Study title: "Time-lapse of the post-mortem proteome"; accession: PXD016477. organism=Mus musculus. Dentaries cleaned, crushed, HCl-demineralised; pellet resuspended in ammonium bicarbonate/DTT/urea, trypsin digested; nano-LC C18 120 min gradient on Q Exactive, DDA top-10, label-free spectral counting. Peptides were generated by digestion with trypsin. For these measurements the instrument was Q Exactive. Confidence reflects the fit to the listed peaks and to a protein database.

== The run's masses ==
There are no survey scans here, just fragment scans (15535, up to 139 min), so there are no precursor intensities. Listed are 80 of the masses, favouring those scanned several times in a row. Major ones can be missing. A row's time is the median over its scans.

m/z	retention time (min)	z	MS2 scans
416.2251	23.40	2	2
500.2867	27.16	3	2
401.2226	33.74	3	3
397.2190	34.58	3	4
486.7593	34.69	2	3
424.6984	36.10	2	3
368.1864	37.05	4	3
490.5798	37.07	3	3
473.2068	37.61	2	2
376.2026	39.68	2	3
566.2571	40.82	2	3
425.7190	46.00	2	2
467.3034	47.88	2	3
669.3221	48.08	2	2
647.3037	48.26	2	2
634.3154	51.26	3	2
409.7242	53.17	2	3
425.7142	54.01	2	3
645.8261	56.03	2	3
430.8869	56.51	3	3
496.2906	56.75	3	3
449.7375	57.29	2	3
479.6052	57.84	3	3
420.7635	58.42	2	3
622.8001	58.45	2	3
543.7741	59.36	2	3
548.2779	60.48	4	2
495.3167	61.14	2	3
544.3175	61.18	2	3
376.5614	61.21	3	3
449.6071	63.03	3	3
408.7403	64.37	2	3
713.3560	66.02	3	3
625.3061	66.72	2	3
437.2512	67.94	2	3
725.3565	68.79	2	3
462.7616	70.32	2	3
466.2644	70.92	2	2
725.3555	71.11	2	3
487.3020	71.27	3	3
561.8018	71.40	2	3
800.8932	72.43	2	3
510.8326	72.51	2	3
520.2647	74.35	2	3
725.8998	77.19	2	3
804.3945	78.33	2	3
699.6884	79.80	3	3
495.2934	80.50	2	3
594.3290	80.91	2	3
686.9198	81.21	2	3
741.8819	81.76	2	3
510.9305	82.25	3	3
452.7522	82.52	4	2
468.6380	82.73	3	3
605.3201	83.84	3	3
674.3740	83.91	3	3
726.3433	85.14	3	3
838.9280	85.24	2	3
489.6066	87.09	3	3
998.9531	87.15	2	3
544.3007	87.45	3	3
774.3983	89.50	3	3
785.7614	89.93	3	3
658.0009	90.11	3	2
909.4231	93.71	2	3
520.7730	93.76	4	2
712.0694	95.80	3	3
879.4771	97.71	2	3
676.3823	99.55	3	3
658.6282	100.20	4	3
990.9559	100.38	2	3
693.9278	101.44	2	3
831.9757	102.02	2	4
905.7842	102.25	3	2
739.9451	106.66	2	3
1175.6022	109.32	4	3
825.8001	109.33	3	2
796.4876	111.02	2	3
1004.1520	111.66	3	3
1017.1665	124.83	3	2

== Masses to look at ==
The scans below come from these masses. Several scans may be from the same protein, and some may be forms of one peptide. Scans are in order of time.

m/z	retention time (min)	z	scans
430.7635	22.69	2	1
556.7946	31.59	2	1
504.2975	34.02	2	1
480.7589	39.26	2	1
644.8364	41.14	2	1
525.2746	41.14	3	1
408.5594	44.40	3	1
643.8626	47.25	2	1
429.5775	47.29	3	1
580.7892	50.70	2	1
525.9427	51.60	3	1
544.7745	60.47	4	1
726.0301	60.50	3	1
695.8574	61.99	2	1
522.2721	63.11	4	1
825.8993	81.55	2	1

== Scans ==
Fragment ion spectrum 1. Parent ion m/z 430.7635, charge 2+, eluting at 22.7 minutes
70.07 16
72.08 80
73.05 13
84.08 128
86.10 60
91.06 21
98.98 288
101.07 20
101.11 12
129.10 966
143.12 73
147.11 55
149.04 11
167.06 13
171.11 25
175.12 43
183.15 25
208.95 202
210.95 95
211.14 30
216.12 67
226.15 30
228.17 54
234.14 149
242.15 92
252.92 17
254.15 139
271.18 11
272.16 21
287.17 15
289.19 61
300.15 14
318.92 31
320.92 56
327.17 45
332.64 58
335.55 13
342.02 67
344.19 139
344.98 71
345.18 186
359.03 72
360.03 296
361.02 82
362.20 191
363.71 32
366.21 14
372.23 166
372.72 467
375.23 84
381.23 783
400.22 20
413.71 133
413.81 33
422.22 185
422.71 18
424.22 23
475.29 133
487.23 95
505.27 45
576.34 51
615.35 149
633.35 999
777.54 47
Leading candidate: VKGTIQSK, 99%
Source protein: Myosin-2 (Myh2, G3UW82)
Peaks accounted for: {"147.11": "y1", "234.14": "y2", "362.20": "y3", "475.29": "y4", "576.34": "y5", "633.35": "y6", "381.23": "y7 2+", "228.17": "b2", "129.10": "y1-H2O", "344.19": "y3-H2O", "345.18": "y3-NH3", "615.35": "y6-H2O", "372.23": "y7-H2O 2+", "372.72": "y7-NH3 2+", "211.14": "b2-NH3", "242.15": "internal-IQ", "254.15": "internal-GTI-H2O", "272.16": "internal-GTI", "287.17": "internal-KGT", "400.22": "internal-GTIQ", "72.08": "imm. V", "84.08": "imm. K-NH3", "86.10": "imm. L/I", "101.07": "imm. Q", "101.11": "imm. K"}

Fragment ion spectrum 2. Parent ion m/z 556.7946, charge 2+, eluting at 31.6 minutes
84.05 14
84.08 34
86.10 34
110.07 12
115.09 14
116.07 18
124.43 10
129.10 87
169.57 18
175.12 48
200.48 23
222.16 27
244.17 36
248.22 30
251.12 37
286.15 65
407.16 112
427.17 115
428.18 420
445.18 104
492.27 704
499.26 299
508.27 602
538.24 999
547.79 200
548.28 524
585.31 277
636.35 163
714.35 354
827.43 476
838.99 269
Leading candidate: ERIEAQNRP, 99%
Source protein: Myosin-2 (Myh2, G3UW82)
Peaks accounted for: {"116.07": "y1", "585.31": "y5", "714.35": "y6", "827.43": "y7", "492.27": "y8 2+", "286.15": "b2", "499.26": "b8 2+", "547.79": "prec-H2O 2+", "548.28": "prec-NH3 2+", "86.10": "imm. L/I"}

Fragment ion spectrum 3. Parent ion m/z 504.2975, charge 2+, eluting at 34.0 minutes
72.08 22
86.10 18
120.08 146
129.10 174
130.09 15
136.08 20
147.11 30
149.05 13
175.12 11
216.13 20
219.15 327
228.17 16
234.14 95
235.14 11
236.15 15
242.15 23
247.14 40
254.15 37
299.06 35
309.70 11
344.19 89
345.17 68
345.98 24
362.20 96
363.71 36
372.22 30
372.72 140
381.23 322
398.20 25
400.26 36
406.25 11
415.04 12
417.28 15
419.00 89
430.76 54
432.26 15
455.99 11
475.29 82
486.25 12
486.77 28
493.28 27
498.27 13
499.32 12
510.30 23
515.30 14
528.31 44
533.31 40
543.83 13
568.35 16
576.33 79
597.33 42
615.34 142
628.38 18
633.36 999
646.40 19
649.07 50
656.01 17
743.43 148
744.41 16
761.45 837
Against scan 1, this peptide measures about 147.07 Da heavier. Recurring here: that scan's y1, y2, y3, y4, y5, y6 and y7 2+.
Leading candidate: FVKGTIQSK, 99%
Source protein: Myosin-2 (Myh2, G3UW82)
Peaks accounted for: {"147.11": "y1", "234.14": "y2", "362.20": "y3", "475.29": "y4", "576.33": "y5", "633.36": "y6", "761.45": "y7", "381.23": "y7 2+", "430.76": "y8 2+", "247.14": "b2", "432.26": "b4", "533.31": "b5", "646.40": "b6", "129.10": "y1-H2O", "130.09": "y1-NH3", "216.13": "y2-H2O", "344.19": "y3-H2O", "345.17": "y3-NH3", "615.34": "y6-H2O", "372.22": "y7-H2O 2+", "372.72": "y7-NH3 2+", "515.30": "b5-H2O", "628.38": "b6-H2O", "219.15": "a2", "228.17": "internal-VK", "242.15": "internal-IQ", "400.26": "internal-KGTI", "72.08": "imm. V", "86.10": "imm. L/I", "120.08": "imm. F"}

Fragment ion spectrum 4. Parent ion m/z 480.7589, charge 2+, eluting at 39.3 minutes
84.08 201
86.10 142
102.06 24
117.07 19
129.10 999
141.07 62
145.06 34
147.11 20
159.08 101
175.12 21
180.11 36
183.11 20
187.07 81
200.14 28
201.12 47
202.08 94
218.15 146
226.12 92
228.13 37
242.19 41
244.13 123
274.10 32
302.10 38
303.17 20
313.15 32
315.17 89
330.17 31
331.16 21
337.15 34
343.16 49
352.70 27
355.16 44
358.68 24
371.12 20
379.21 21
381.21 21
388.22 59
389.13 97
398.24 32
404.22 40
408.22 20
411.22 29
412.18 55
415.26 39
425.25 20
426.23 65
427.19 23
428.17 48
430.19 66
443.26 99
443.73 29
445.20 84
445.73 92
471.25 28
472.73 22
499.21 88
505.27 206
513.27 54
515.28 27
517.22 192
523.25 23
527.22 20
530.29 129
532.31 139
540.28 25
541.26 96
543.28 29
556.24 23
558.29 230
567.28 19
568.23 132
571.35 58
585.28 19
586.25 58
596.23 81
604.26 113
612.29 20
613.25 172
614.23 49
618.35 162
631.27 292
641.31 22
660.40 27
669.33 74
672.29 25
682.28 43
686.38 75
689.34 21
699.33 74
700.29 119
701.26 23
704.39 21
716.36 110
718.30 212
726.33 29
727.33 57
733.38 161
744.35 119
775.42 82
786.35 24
Leading candidate: INDLTTQR, 90%
Source protein: Myosin-2 (Myh2, G3UW82)
Peaks accounted for: {"175.12": "y1", "303.17": "y2", "404.22": "y3", "505.27": "y4", "618.35": "y5", "733.38": "y6", "228.13": "b2", "343.16": "b3", "716.36": "y6-NH3", "358.68": "y6-NH3 2+", "641.31": "b6-NH3", "200.14": "a2", "315.17": "a3", "86.10": "imm. L/I"}

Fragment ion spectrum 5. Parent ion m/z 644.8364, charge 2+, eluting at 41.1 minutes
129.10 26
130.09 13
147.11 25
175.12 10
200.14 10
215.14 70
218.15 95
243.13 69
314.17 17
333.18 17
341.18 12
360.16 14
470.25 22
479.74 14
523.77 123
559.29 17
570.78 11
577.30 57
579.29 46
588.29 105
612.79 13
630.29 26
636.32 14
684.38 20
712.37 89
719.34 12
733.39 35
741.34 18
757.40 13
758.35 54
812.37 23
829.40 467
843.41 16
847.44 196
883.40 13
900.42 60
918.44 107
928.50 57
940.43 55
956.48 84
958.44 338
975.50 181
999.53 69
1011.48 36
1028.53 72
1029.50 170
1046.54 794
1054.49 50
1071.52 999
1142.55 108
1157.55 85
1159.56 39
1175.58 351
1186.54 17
Leading candidate: IEAQNRPFDAK, 99%
Source protein: Myosin-2 (Myh2, G3UW82)
Peaks accounted for: {"147.11": "y1", "218.15": "y2", "333.18": "y3", "577.30": "y5", "733.39": "y6", "847.44": "y7", "975.50": "y8", "1046.54": "y9", "523.77": "y9 2+", "1175.58": "y10", "588.29": "y10 2+", "243.13": "b2", "314.17": "b3", "712.37": "b6", "956.48": "b8", "1071.52": "b9", "1142.55": "b10", "129.10": "y1-H2O", "130.09": "y1-NH3", "200.14": "y2-H2O", "559.29": "y5-H2O", "479.74": "y8-NH3 2+", "1028.53": "y9-H2O", "1029.50": "y9-NH3", "1157.55": "y10-H2O", "579.29": "y10-H2O 2+", "1054.49": "b9-NH3", "215.14": "a2", "684.38": "a6", "928.50": "a8", "636.32": "prec-NH3 2+", "360.16": "internal-PFD", "470.25": "internal-AQNR"}

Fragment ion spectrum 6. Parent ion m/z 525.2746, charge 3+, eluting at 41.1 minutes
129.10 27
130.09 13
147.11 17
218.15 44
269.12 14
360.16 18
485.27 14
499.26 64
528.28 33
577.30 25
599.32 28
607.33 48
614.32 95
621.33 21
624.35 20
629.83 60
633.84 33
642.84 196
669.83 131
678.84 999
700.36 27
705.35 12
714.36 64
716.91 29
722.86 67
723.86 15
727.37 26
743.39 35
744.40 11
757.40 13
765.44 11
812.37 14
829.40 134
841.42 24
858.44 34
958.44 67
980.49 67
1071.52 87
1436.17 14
Compared with scan 5, this peptide measures about 285.14 Da heavier. Shared peaks include that scan's y1, y2 and y5. Moved by the same mass: that scan's b2 to 528.28 (b4 here), b3 to 599.32 (b5 here).
Leading candidate: ERIEAQNRPFDAK, 99%
Source protein: Myosin-2 (Myh2, G3UW82)
Peaks accounted for: {"147.11": "y1", "218.15": "y2", "577.30": "y5", "528.28": "b4", "599.32": "b5", "727.37": "b6", "841.42": "b7", "499.26": "b8 2+", "621.33": "b10 2+", "678.84": "b11 2+", "714.36": "b12 2+", "129.10": "y1-H2O", "130.09": "y1-NH3", "269.12": "b2-NH3", "980.49": "b8-NH3", "669.83": "b11-H2O 2+", "705.35": "b12-H2O 2+", "360.16": "internal-PFD"}

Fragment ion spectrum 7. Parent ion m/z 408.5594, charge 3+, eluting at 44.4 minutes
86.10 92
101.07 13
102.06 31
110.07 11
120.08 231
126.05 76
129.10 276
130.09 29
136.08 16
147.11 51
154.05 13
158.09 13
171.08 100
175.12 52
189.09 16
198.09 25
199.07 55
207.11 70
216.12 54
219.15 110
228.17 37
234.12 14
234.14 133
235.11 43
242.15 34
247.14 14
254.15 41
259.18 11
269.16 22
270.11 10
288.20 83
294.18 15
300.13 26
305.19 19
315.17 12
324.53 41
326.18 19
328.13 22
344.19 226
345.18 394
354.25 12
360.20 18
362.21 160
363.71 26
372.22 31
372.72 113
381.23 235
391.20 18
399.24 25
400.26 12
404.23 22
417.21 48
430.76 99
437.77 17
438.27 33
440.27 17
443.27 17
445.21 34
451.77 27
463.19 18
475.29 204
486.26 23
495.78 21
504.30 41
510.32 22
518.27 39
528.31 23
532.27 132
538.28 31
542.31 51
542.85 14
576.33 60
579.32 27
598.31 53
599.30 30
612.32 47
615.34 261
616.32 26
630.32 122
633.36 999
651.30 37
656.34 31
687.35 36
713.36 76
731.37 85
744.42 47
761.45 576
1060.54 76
Against scan 3, this peptide measures about 216.08 Da heavier. Shared peaks include scan 3's y2, y3, y4, y5, y6, y7, y7 2+ and y8 2+.
Leading candidate: ESFVKGTIQSK, 99%
Source protein: Myosin-2 (Myh2, G3UW82)
Peaks accounted for: {"147.11": "y1", "234.14": "y2", "362.21": "y3", "475.29": "y4", "576.33": "y5", "633.36": "y6", "761.45": "y7", "381.23": "y7 2+", "430.76": "y8 2+", "504.30": "y9 2+", "129.10": "y1-H2O", "130.09": "y1-NH3", "344.19": "y3-H2O", "345.18": "y3-NH3", "615.34": "y6-H2O", "744.42": "y7-NH3", "372.22": "y7-H2O 2+", "372.72": "y7-NH3 2+", "495.78": "y9-NH3 2+", "199.07": "b2-H2O", "445.21": "b4-H2O", "630.32": "b6-H2O", "731.37": "b7-H2O", "102.06": "a1", "189.09": "a2", "207.11": "internal-SF-CO", "219.15": "internal-FV-CO", "228.17": "internal-VK", "235.11": "internal-SF", "242.15": "internal-IQ", "247.14": "internal-FV", "86.10": "imm. L/I", "101.07": "imm. Q", "120.08": "imm. F"}

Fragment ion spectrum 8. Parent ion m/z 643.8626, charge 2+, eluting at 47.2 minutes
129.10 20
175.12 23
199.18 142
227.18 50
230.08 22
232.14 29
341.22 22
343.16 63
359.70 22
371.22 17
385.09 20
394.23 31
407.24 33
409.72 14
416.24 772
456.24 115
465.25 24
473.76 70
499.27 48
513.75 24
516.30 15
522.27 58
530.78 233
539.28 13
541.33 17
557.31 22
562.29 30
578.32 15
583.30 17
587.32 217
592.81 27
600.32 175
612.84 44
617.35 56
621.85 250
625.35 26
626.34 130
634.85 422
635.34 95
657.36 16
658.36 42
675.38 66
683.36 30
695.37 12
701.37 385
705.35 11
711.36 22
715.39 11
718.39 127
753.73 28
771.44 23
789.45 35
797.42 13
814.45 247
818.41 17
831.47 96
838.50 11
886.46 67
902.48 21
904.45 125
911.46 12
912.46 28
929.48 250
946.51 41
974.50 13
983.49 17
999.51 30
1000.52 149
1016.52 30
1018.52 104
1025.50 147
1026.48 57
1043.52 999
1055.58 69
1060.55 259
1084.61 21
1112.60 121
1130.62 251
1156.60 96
Leading candidate: LINDLTTQRGR, 99%
Source protein: Myosin-2 (Myh2, G3UW82)
Peaks accounted for: {"175.12": "y1", "232.14": "y2", "516.30": "y4", "617.35": "y5", "718.39": "y6", "359.70": "y6 2+", "831.47": "y7", "416.24": "y7 2+", "946.51": "y8", "473.76": "y8 2+", "1060.55": "y9", "530.78": "y9 2+", "587.32": "y10 2+", "227.18": "b2", "341.22": "b3", "456.24": "b4", "1055.58": "b9", "1112.60": "b10", "371.22": "y3-NH3", "499.27": "y4-NH3", "600.32": "y5-NH3", "701.37": "y6-NH3", "814.45": "y7-NH3", "407.24": "y7-H2O 2+", "929.48": "y8-NH3", "465.25": "y8-NH3 2+", "1043.52": "y9-NH3", "522.27": "y9-NH3 2+", "1156.60": "y10-NH3", "578.32": "y10-H2O 2+", "199.18": "a2", "1084.61": "a10", "634.85": "prec-H2O 2+", "635.34": "prec-NH3 2+", "230.08": "internal-ND", "343.16": "internal-IND"}

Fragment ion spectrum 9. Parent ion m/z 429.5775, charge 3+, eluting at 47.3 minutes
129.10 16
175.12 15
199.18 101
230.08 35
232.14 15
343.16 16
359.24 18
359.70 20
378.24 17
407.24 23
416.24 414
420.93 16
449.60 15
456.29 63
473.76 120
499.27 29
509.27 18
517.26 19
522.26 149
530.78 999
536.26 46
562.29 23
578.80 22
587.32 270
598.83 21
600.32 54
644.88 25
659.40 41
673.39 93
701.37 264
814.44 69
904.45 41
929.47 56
Same neutral mass as scan 8, in a different charge state and at about the same time. Shared peaks include that scan's y1, y2, y6 2+, y7 2+, y8 2+, y9 2+ and y10 2+.
Leading candidate: LINDLTTQRGR, 99%
Source protein: Myosin-2 (Myh2, G3UW82)
Peaks accounted for: {"175.12": "y1", "232.14": "y2", "359.70": "y6 2+", "416.24": "y7 2+", "473.76": "y8 2+", "530.78": "y9 2+", "587.32": "y10 2+", "600.32": "y5-NH3", "701.37": "y6-NH3", "814.44": "y7-NH3", "407.24": "y7-H2O 2+", "929.47": "y8-NH3", "522.26": "y9-NH3 2+", "578.80": "y10-NH3 2+", "199.18": "a2", "230.08": "internal-ND", "343.16": "internal-IND"}

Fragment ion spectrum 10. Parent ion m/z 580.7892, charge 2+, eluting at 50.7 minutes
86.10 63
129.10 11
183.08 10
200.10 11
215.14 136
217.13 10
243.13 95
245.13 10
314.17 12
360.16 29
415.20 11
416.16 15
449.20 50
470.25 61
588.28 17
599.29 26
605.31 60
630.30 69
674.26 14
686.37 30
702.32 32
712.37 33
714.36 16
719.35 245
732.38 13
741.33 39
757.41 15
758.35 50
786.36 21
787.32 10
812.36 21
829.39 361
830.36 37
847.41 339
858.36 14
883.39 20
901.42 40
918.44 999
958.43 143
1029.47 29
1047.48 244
Compared with scan 5, the neutral mass is about 128.09 Da lighter. Recurring here: scan 5's b2, b3 and b6. Shifted by that mass: scan 5's y5 to 449.20 (y4 here), y6 to 605.31 (y5 here), y7 to 719.35 (y6 here), y8 to 847.41 (y7 here), y9 to 918.44 (y8 here).
Leading candidate: IEAQNRPFDA, 99%
Source protein: Myosin-2 (Myh2, G3UW82)
Peaks accounted for: {"449.20": "y4", "605.31": "y5", "719.35": "y6", "847.41": "y7", "918.44": "y8", "1047.48": "y9", "243.13": "b2", "314.17": "b3", "712.37": "b6", "588.28": "y5-NH3", "702.32": "y6-NH3", "829.39": "y7-H2O", "415.20": "y7-H2O 2+", "901.42": "y8-NH3", "1029.47": "y9-H2O", "215.14": "a2", "200.10": "internal-AQ", "217.13": "internal-PF-CO", "245.13": "internal-PF", "360.16": "internal-PFD", "470.25": "internal-AQNR", "86.10": "imm. L/I"}

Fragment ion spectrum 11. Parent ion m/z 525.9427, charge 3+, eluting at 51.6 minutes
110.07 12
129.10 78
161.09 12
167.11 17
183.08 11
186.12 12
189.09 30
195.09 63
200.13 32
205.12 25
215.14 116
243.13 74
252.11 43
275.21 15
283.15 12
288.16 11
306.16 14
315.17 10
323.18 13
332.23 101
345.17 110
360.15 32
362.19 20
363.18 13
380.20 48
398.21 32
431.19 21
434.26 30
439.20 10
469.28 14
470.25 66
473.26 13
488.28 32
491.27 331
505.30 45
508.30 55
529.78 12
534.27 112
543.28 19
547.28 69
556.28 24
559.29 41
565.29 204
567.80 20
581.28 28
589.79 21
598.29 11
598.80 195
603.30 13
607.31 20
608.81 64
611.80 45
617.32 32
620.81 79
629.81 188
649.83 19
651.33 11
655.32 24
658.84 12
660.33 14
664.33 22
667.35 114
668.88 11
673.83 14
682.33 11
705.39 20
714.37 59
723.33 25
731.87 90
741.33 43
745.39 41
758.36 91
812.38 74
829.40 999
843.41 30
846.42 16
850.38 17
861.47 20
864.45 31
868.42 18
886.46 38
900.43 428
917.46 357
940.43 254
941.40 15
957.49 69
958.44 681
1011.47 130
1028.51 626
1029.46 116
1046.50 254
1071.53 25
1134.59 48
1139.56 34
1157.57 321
Compared with scan 5, this peptide measures about 287.15 Da heavier. Recurring here: that scan's b2 and b9. Moved by the same mass, divided by the ion's charge: scan 5's y1 to 434.26 (y4 here), y2 to 505.30 (y5 here), y5 to 864.45 (y8 here), y7 to 1134.59 (y10 here), y9 2+ to 667.35 (y12 2+ here).
Leading candidate: IEAQNRPFDAKTSV, 90%
Source protein: Myosin-2 (Myh2, G3UW82)
Peaks accounted for: {"205.12": "y2", "306.16": "y3", "434.26": "y4", "505.30": "y5", "864.45": "y8", "1134.59": "y10", "567.80": "y10 2+", "667.35": "y12 2+", "731.87": "y13 2+", "243.13": "b2", "556.28": "b5", "1071.53": "b9", "288.16": "y3-H2O", "603.30": "y6-NH3", "846.42": "y8-H2O", "559.29": "y10-NH3 2+", "658.84": "y12-NH3 2+", "215.14": "a2"}

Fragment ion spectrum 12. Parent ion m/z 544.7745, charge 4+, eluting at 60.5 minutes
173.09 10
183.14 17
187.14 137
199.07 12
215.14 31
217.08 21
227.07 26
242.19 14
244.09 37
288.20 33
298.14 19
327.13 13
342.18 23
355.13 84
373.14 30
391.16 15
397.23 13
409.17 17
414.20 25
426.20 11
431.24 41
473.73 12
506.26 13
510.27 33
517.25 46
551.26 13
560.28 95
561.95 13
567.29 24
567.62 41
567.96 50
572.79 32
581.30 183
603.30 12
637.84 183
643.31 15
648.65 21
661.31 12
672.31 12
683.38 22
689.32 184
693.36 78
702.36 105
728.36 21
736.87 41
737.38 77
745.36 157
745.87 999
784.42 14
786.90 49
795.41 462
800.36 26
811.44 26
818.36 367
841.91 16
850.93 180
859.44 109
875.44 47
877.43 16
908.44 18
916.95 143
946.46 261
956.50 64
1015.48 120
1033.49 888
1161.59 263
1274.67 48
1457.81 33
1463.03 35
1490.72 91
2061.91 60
Leading candidate: TLEDQVSELKSKEEEQQR, 99%
Source protein: Myosin-2 (Myh2, G3UW82) (or a close relative)
Peaks accounted for: {"431.24": "y3", "560.28": "y4", "689.32": "y5", "818.36": "y6", "946.46": "y7", "473.73": "y7 2+", "1033.49": "y8", "517.25": "y8 2+", "1161.59": "y9", "581.30": "y9 2+", "1274.67": "y10", "637.84": "y10 2+", "702.36": "y11 2+", "745.87": "y12 2+", "795.41": "y13 2+", "859.44": "y14 2+", "916.95": "y15 2+", "215.14": "b2", "800.36": "y6-H2O", "572.79": "y9-NH3 2+", "693.36": "y11-H2O 2+", "736.87": "y12-H2O 2+", "786.90": "y13-NH3 2+", "850.93": "y14-NH3 2+", "908.44": "y15-NH3 2+", "187.14": "a2", "199.07": "internal-SE-H2O", "217.08": "internal-SE", "242.19": "internal-LK", "244.09": "internal-DQ", "355.13": "internal-EDQ-H2O", "373.14": "internal-EDQ"}

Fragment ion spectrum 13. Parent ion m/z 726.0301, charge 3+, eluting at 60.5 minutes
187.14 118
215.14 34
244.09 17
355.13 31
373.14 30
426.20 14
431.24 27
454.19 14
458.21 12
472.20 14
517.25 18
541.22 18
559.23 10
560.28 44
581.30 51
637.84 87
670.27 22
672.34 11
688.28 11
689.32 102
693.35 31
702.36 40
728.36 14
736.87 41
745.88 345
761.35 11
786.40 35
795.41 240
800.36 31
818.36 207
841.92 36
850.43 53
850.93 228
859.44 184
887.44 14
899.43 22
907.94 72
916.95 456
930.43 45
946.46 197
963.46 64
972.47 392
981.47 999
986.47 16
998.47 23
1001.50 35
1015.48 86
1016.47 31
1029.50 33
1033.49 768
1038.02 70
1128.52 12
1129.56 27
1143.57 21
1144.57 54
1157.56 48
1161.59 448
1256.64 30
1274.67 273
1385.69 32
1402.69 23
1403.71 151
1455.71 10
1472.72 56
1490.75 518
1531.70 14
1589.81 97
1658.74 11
Same neutral mass as scan 12, at another charge and at about the same time. The peaks in common include that scan's y9 2+, y10, y10 2+, y11 2+, y12 2+, y13 2+, y14 2+ and y15 2+.
Leading candidate: TLEDQVSELKSKEEEQQR, 99%
Source protein: Myosin-2 (Myh2, G3UW82) (or a close relative)
Peaks accounted for: {"431.24": "y3", "560.28": "y4", "689.32": "y5", "818.36": "y6", "946.46": "y7", "1033.49": "y8", "517.25": "y8 2+", "1161.59": "y9", "581.30": "y9 2+", "1274.67": "y10", "637.84": "y10 2+", "1403.71": "y11", "702.36": "y11 2+", "1490.75": "y12", "745.88": "y12 2+", "1589.81": "y13", "795.41": "y13 2+", "859.44": "y14 2+", "916.95": "y15 2+", "981.47": "y16 2+", "1038.02": "y17 2+", "215.14": "b2", "800.36": "y6-H2O", "1016.47": "y8-NH3", "693.35": "y11-H2O 2+", "736.87": "y12-H2O 2+", "786.40": "y13-H2O 2+", "850.43": "y14-H2O 2+", "850.93": "y14-NH3 2+", "907.94": "y15-H2O 2+", "972.47": "y16-H2O 2+", "1029.50": "y17-NH3 2+", "998.47": "b9-NH3", "187.14": "a2", "244.09": "internal-DQ", "355.13": "internal-EDQ-H2O", "373.14": "internal-EDQ", "472.20": "internal-EDQV"}

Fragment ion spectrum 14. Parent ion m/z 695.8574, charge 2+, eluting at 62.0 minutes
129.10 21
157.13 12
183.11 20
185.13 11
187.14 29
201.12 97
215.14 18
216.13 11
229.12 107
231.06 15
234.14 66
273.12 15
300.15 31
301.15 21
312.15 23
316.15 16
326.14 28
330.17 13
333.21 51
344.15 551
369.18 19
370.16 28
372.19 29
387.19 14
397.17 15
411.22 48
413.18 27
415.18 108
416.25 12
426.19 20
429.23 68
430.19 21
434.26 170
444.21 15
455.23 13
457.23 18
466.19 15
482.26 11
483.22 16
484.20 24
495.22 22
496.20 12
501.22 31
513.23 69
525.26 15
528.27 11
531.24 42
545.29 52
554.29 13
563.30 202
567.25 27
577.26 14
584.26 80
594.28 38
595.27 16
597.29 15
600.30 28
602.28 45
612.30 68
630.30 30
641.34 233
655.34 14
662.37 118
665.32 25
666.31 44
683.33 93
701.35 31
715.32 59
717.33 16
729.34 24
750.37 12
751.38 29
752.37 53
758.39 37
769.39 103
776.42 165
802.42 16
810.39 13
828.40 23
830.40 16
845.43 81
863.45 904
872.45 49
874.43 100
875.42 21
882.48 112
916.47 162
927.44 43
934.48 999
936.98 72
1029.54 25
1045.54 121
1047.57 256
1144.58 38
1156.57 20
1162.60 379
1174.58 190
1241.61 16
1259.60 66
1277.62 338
Leading candidate: IDDLASNVETVSK, 99%
Source protein: Myosin-2 (Myh2, G3UW82)
Peaks accounted for: {"234.14": "y2", "333.21": "y3", "434.26": "y4", "563.30": "y5", "662.37": "y6", "776.42": "y7", "863.45": "y8", "934.48": "y9", "1047.57": "y10", "1162.60": "y11", "1277.62": "y12", "229.12": "b2", "344.15": "b3", "457.23": "b4", "528.27": "b5", "729.34": "b7", "828.40": "b8", "129.10": "y1-H2O", "216.13": "y2-H2O", "416.25": "y4-H2O", "545.29": "y5-H2O", "845.43": "y8-H2O", "916.47": "y9-H2O", "1144.58": "y11-H2O", "1259.60": "y12-H2O", "630.30": "y12-H2O 2+", "326.14": "b3-H2O", "597.29": "b6-H2O", "810.39": "b8-H2O", "201.12": "a2", "316.15": "a3", "429.23": "a4", "701.35": "a7", "157.13": "internal-LA-CO", "185.13": "internal-LA", "231.06": "internal-DD", "273.12": "internal-ASN", "300.15": "internal-DLA", "301.15": "internal-SNV", "312.15": "internal-VET-H2O", "330.17": "internal-VET", "372.19": "internal-ASNV", "387.19": "internal-DLAS", "415.18": "internal-DDLA", "444.21": "internal-NVET"}

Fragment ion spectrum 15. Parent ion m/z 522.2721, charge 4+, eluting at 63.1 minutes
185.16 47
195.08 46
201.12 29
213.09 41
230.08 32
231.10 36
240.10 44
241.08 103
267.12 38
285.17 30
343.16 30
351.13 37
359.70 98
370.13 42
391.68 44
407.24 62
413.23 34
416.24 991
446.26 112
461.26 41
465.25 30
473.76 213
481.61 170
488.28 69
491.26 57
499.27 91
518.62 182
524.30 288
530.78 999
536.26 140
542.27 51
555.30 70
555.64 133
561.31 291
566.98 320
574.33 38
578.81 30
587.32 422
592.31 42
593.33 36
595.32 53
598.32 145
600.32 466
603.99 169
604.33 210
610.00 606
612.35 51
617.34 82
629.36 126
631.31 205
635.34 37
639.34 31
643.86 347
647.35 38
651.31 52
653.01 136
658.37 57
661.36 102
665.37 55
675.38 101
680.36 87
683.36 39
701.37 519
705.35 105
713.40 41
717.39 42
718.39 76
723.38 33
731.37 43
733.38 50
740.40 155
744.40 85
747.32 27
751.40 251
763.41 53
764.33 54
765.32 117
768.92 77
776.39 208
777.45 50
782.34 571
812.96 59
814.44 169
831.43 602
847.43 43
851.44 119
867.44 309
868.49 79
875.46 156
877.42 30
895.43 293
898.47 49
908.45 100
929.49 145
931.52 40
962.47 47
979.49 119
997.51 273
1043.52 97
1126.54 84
Relative to scan 9, this peptide measures about 799.35 Da heavier. Shared peaks include that scan's y6 2+, y7 2+, y8 2+, y9 2+ and y10 2+.
Leading candidate: EEEQQRLINDLTTQRGR, 99%
Source protein: Myosin-2 (Myh2, G3UW82)
Peaks accounted for: {"718.39": "y6", "359.70": "y6 2+", "416.24": "y7 2+", "473.76": "y8 2+", "530.78": "y9 2+", "587.32": "y10 2+", "643.86": "y11 2+", "481.61": "y12 3+", "524.30": "y13 3+", "566.98": "y14 3+", "610.00": "y15 3+", "653.01": "y16 3+", "499.27": "y4-NH3", "600.32": "y5-NH3", "701.37": "y6-NH3", "407.24": "y7-H2O 2+", "929.49": "y8-NH3", "465.25": "y8-NH3 2+", "1043.52": "y9-NH3", "578.81": "y10-NH3 2+", "713.40": "y12-NH3 2+", "241.08": "b2-H2O", "370.13": "b3-H2O", "782.34": "b6-H2O", "391.68": "b6-H2O 2+", "895.43": "b7-H2O", "231.10": "a2", "230.08": "internal-ND", "285.17": "internal-QR", "343.16": "internal-IND", "413.23": "internal-QQR", "542.27": "internal-EQQR"}

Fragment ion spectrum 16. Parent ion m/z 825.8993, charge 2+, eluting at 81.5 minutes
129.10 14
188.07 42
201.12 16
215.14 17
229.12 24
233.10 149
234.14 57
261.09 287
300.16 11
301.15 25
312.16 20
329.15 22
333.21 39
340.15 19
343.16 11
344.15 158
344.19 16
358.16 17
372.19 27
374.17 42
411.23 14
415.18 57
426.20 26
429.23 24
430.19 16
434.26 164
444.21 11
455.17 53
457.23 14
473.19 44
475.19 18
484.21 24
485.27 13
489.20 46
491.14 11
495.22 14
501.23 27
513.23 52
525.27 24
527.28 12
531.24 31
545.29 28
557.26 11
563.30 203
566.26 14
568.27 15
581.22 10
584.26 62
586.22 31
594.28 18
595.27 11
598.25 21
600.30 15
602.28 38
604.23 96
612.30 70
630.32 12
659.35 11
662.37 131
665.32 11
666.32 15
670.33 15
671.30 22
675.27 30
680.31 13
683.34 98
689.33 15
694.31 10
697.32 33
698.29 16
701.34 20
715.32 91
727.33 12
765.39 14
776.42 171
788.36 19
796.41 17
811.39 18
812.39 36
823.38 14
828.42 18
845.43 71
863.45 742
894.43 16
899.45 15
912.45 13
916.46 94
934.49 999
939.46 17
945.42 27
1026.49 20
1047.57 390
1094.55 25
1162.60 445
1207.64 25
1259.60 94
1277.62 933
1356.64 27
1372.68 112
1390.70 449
Against scan 14, this peptide measures about 260.08 Da heavier. The peaks in common include scan 14's y5, y6, y7, y8, y9, y10, y11 and y12. Shifted by that mass: that scan's b2 to 489.20 (b4 here), b3 to 604.23 (b5 here).
Leading candidate: MEIDDLASNVETVSK, 99%
Source protein: Myosin-2 (Myh2, G3UW82)
Peaks accounted for: {"234.14": "y2", "333.21": "y3", "434.26": "y4", "563.30": "y5", "662.37": "y6", "776.42": "y7", "863.45": "y8", "934.49": "y9", "1047.57": "y10", "1162.60": "y11", "1277.62": "y12", "1390.70": "y13", "261.09": "b2", "374.17": "b3", "489.20": "b4", "604.23": "b5", "129.10": "y1-H2O", "545.29": "y5-H2O", "845.43": "y8-H2O", "630.32": "y12-H2O 2+", "1372.68": "y13-H2O", "586.22": "b5-H2O", "233.10": "a2", "201.12": "internal-TV", "229.12": "internal-ID", "300.16": "internal-DLA", "301.15": "internal-SNV", "340.15": "internal-EID-H2O", "343.16": "internal-NVE", "344.15": "internal-IDD", "358.16": "internal-EID", "372.19": "internal-ASNV", "415.18": "internal-DDLA", "429.23": "internal-VETV", "430.19": "internal-SNVE", "444.21": "internal-NVET", "457.23": "internal-IDDL", "473.19": "internal-EIDD"}

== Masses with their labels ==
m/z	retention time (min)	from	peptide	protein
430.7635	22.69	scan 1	VKGTIQSK	Myh2
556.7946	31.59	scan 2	ERIEAQNRP	Myh2
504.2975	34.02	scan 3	FVKGTIQSK	Myh2
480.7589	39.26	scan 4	INDLTTQR	Myh2
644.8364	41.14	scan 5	IEAQNRPFDAK	Myh2
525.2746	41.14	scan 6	ERIEAQNRPFDAK	Myh2
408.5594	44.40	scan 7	ESFVKGTIQSK	Myh2
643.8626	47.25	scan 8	LINDLTTQRGR	Myh2
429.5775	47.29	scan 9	LINDLTTQRGR	Myh2
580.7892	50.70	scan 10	IEAQNRPFDA	Myh2
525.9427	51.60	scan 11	IEAQNRPFDAKTSV	Myh2
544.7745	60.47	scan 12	TLEDQVSELKSKEEEQQR	Myh2 (or a close relative)
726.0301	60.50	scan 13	TLEDQVSELKSKEEEQQR	Myh2 (or a close relative)
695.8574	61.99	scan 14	IDDLASNVETVSK	Myh2
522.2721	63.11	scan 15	EEEQQRLINDLTTQRGR	Myh2
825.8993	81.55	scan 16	MEIDDLASNVETVSK	Myh2

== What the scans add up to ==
- Scans 1, 2, 3, 4, 5, 6, 7, 8, 9, 10, 11, 12, 13, 14, 15 and 16: 14 peptides of Myosin-2 (Myh2, G3UW82). These scans cover residues 23-38, 45-55, 1233-1247 and 1258-1286 of its 1942 residues. 1 of the peptides could also come from a close relative.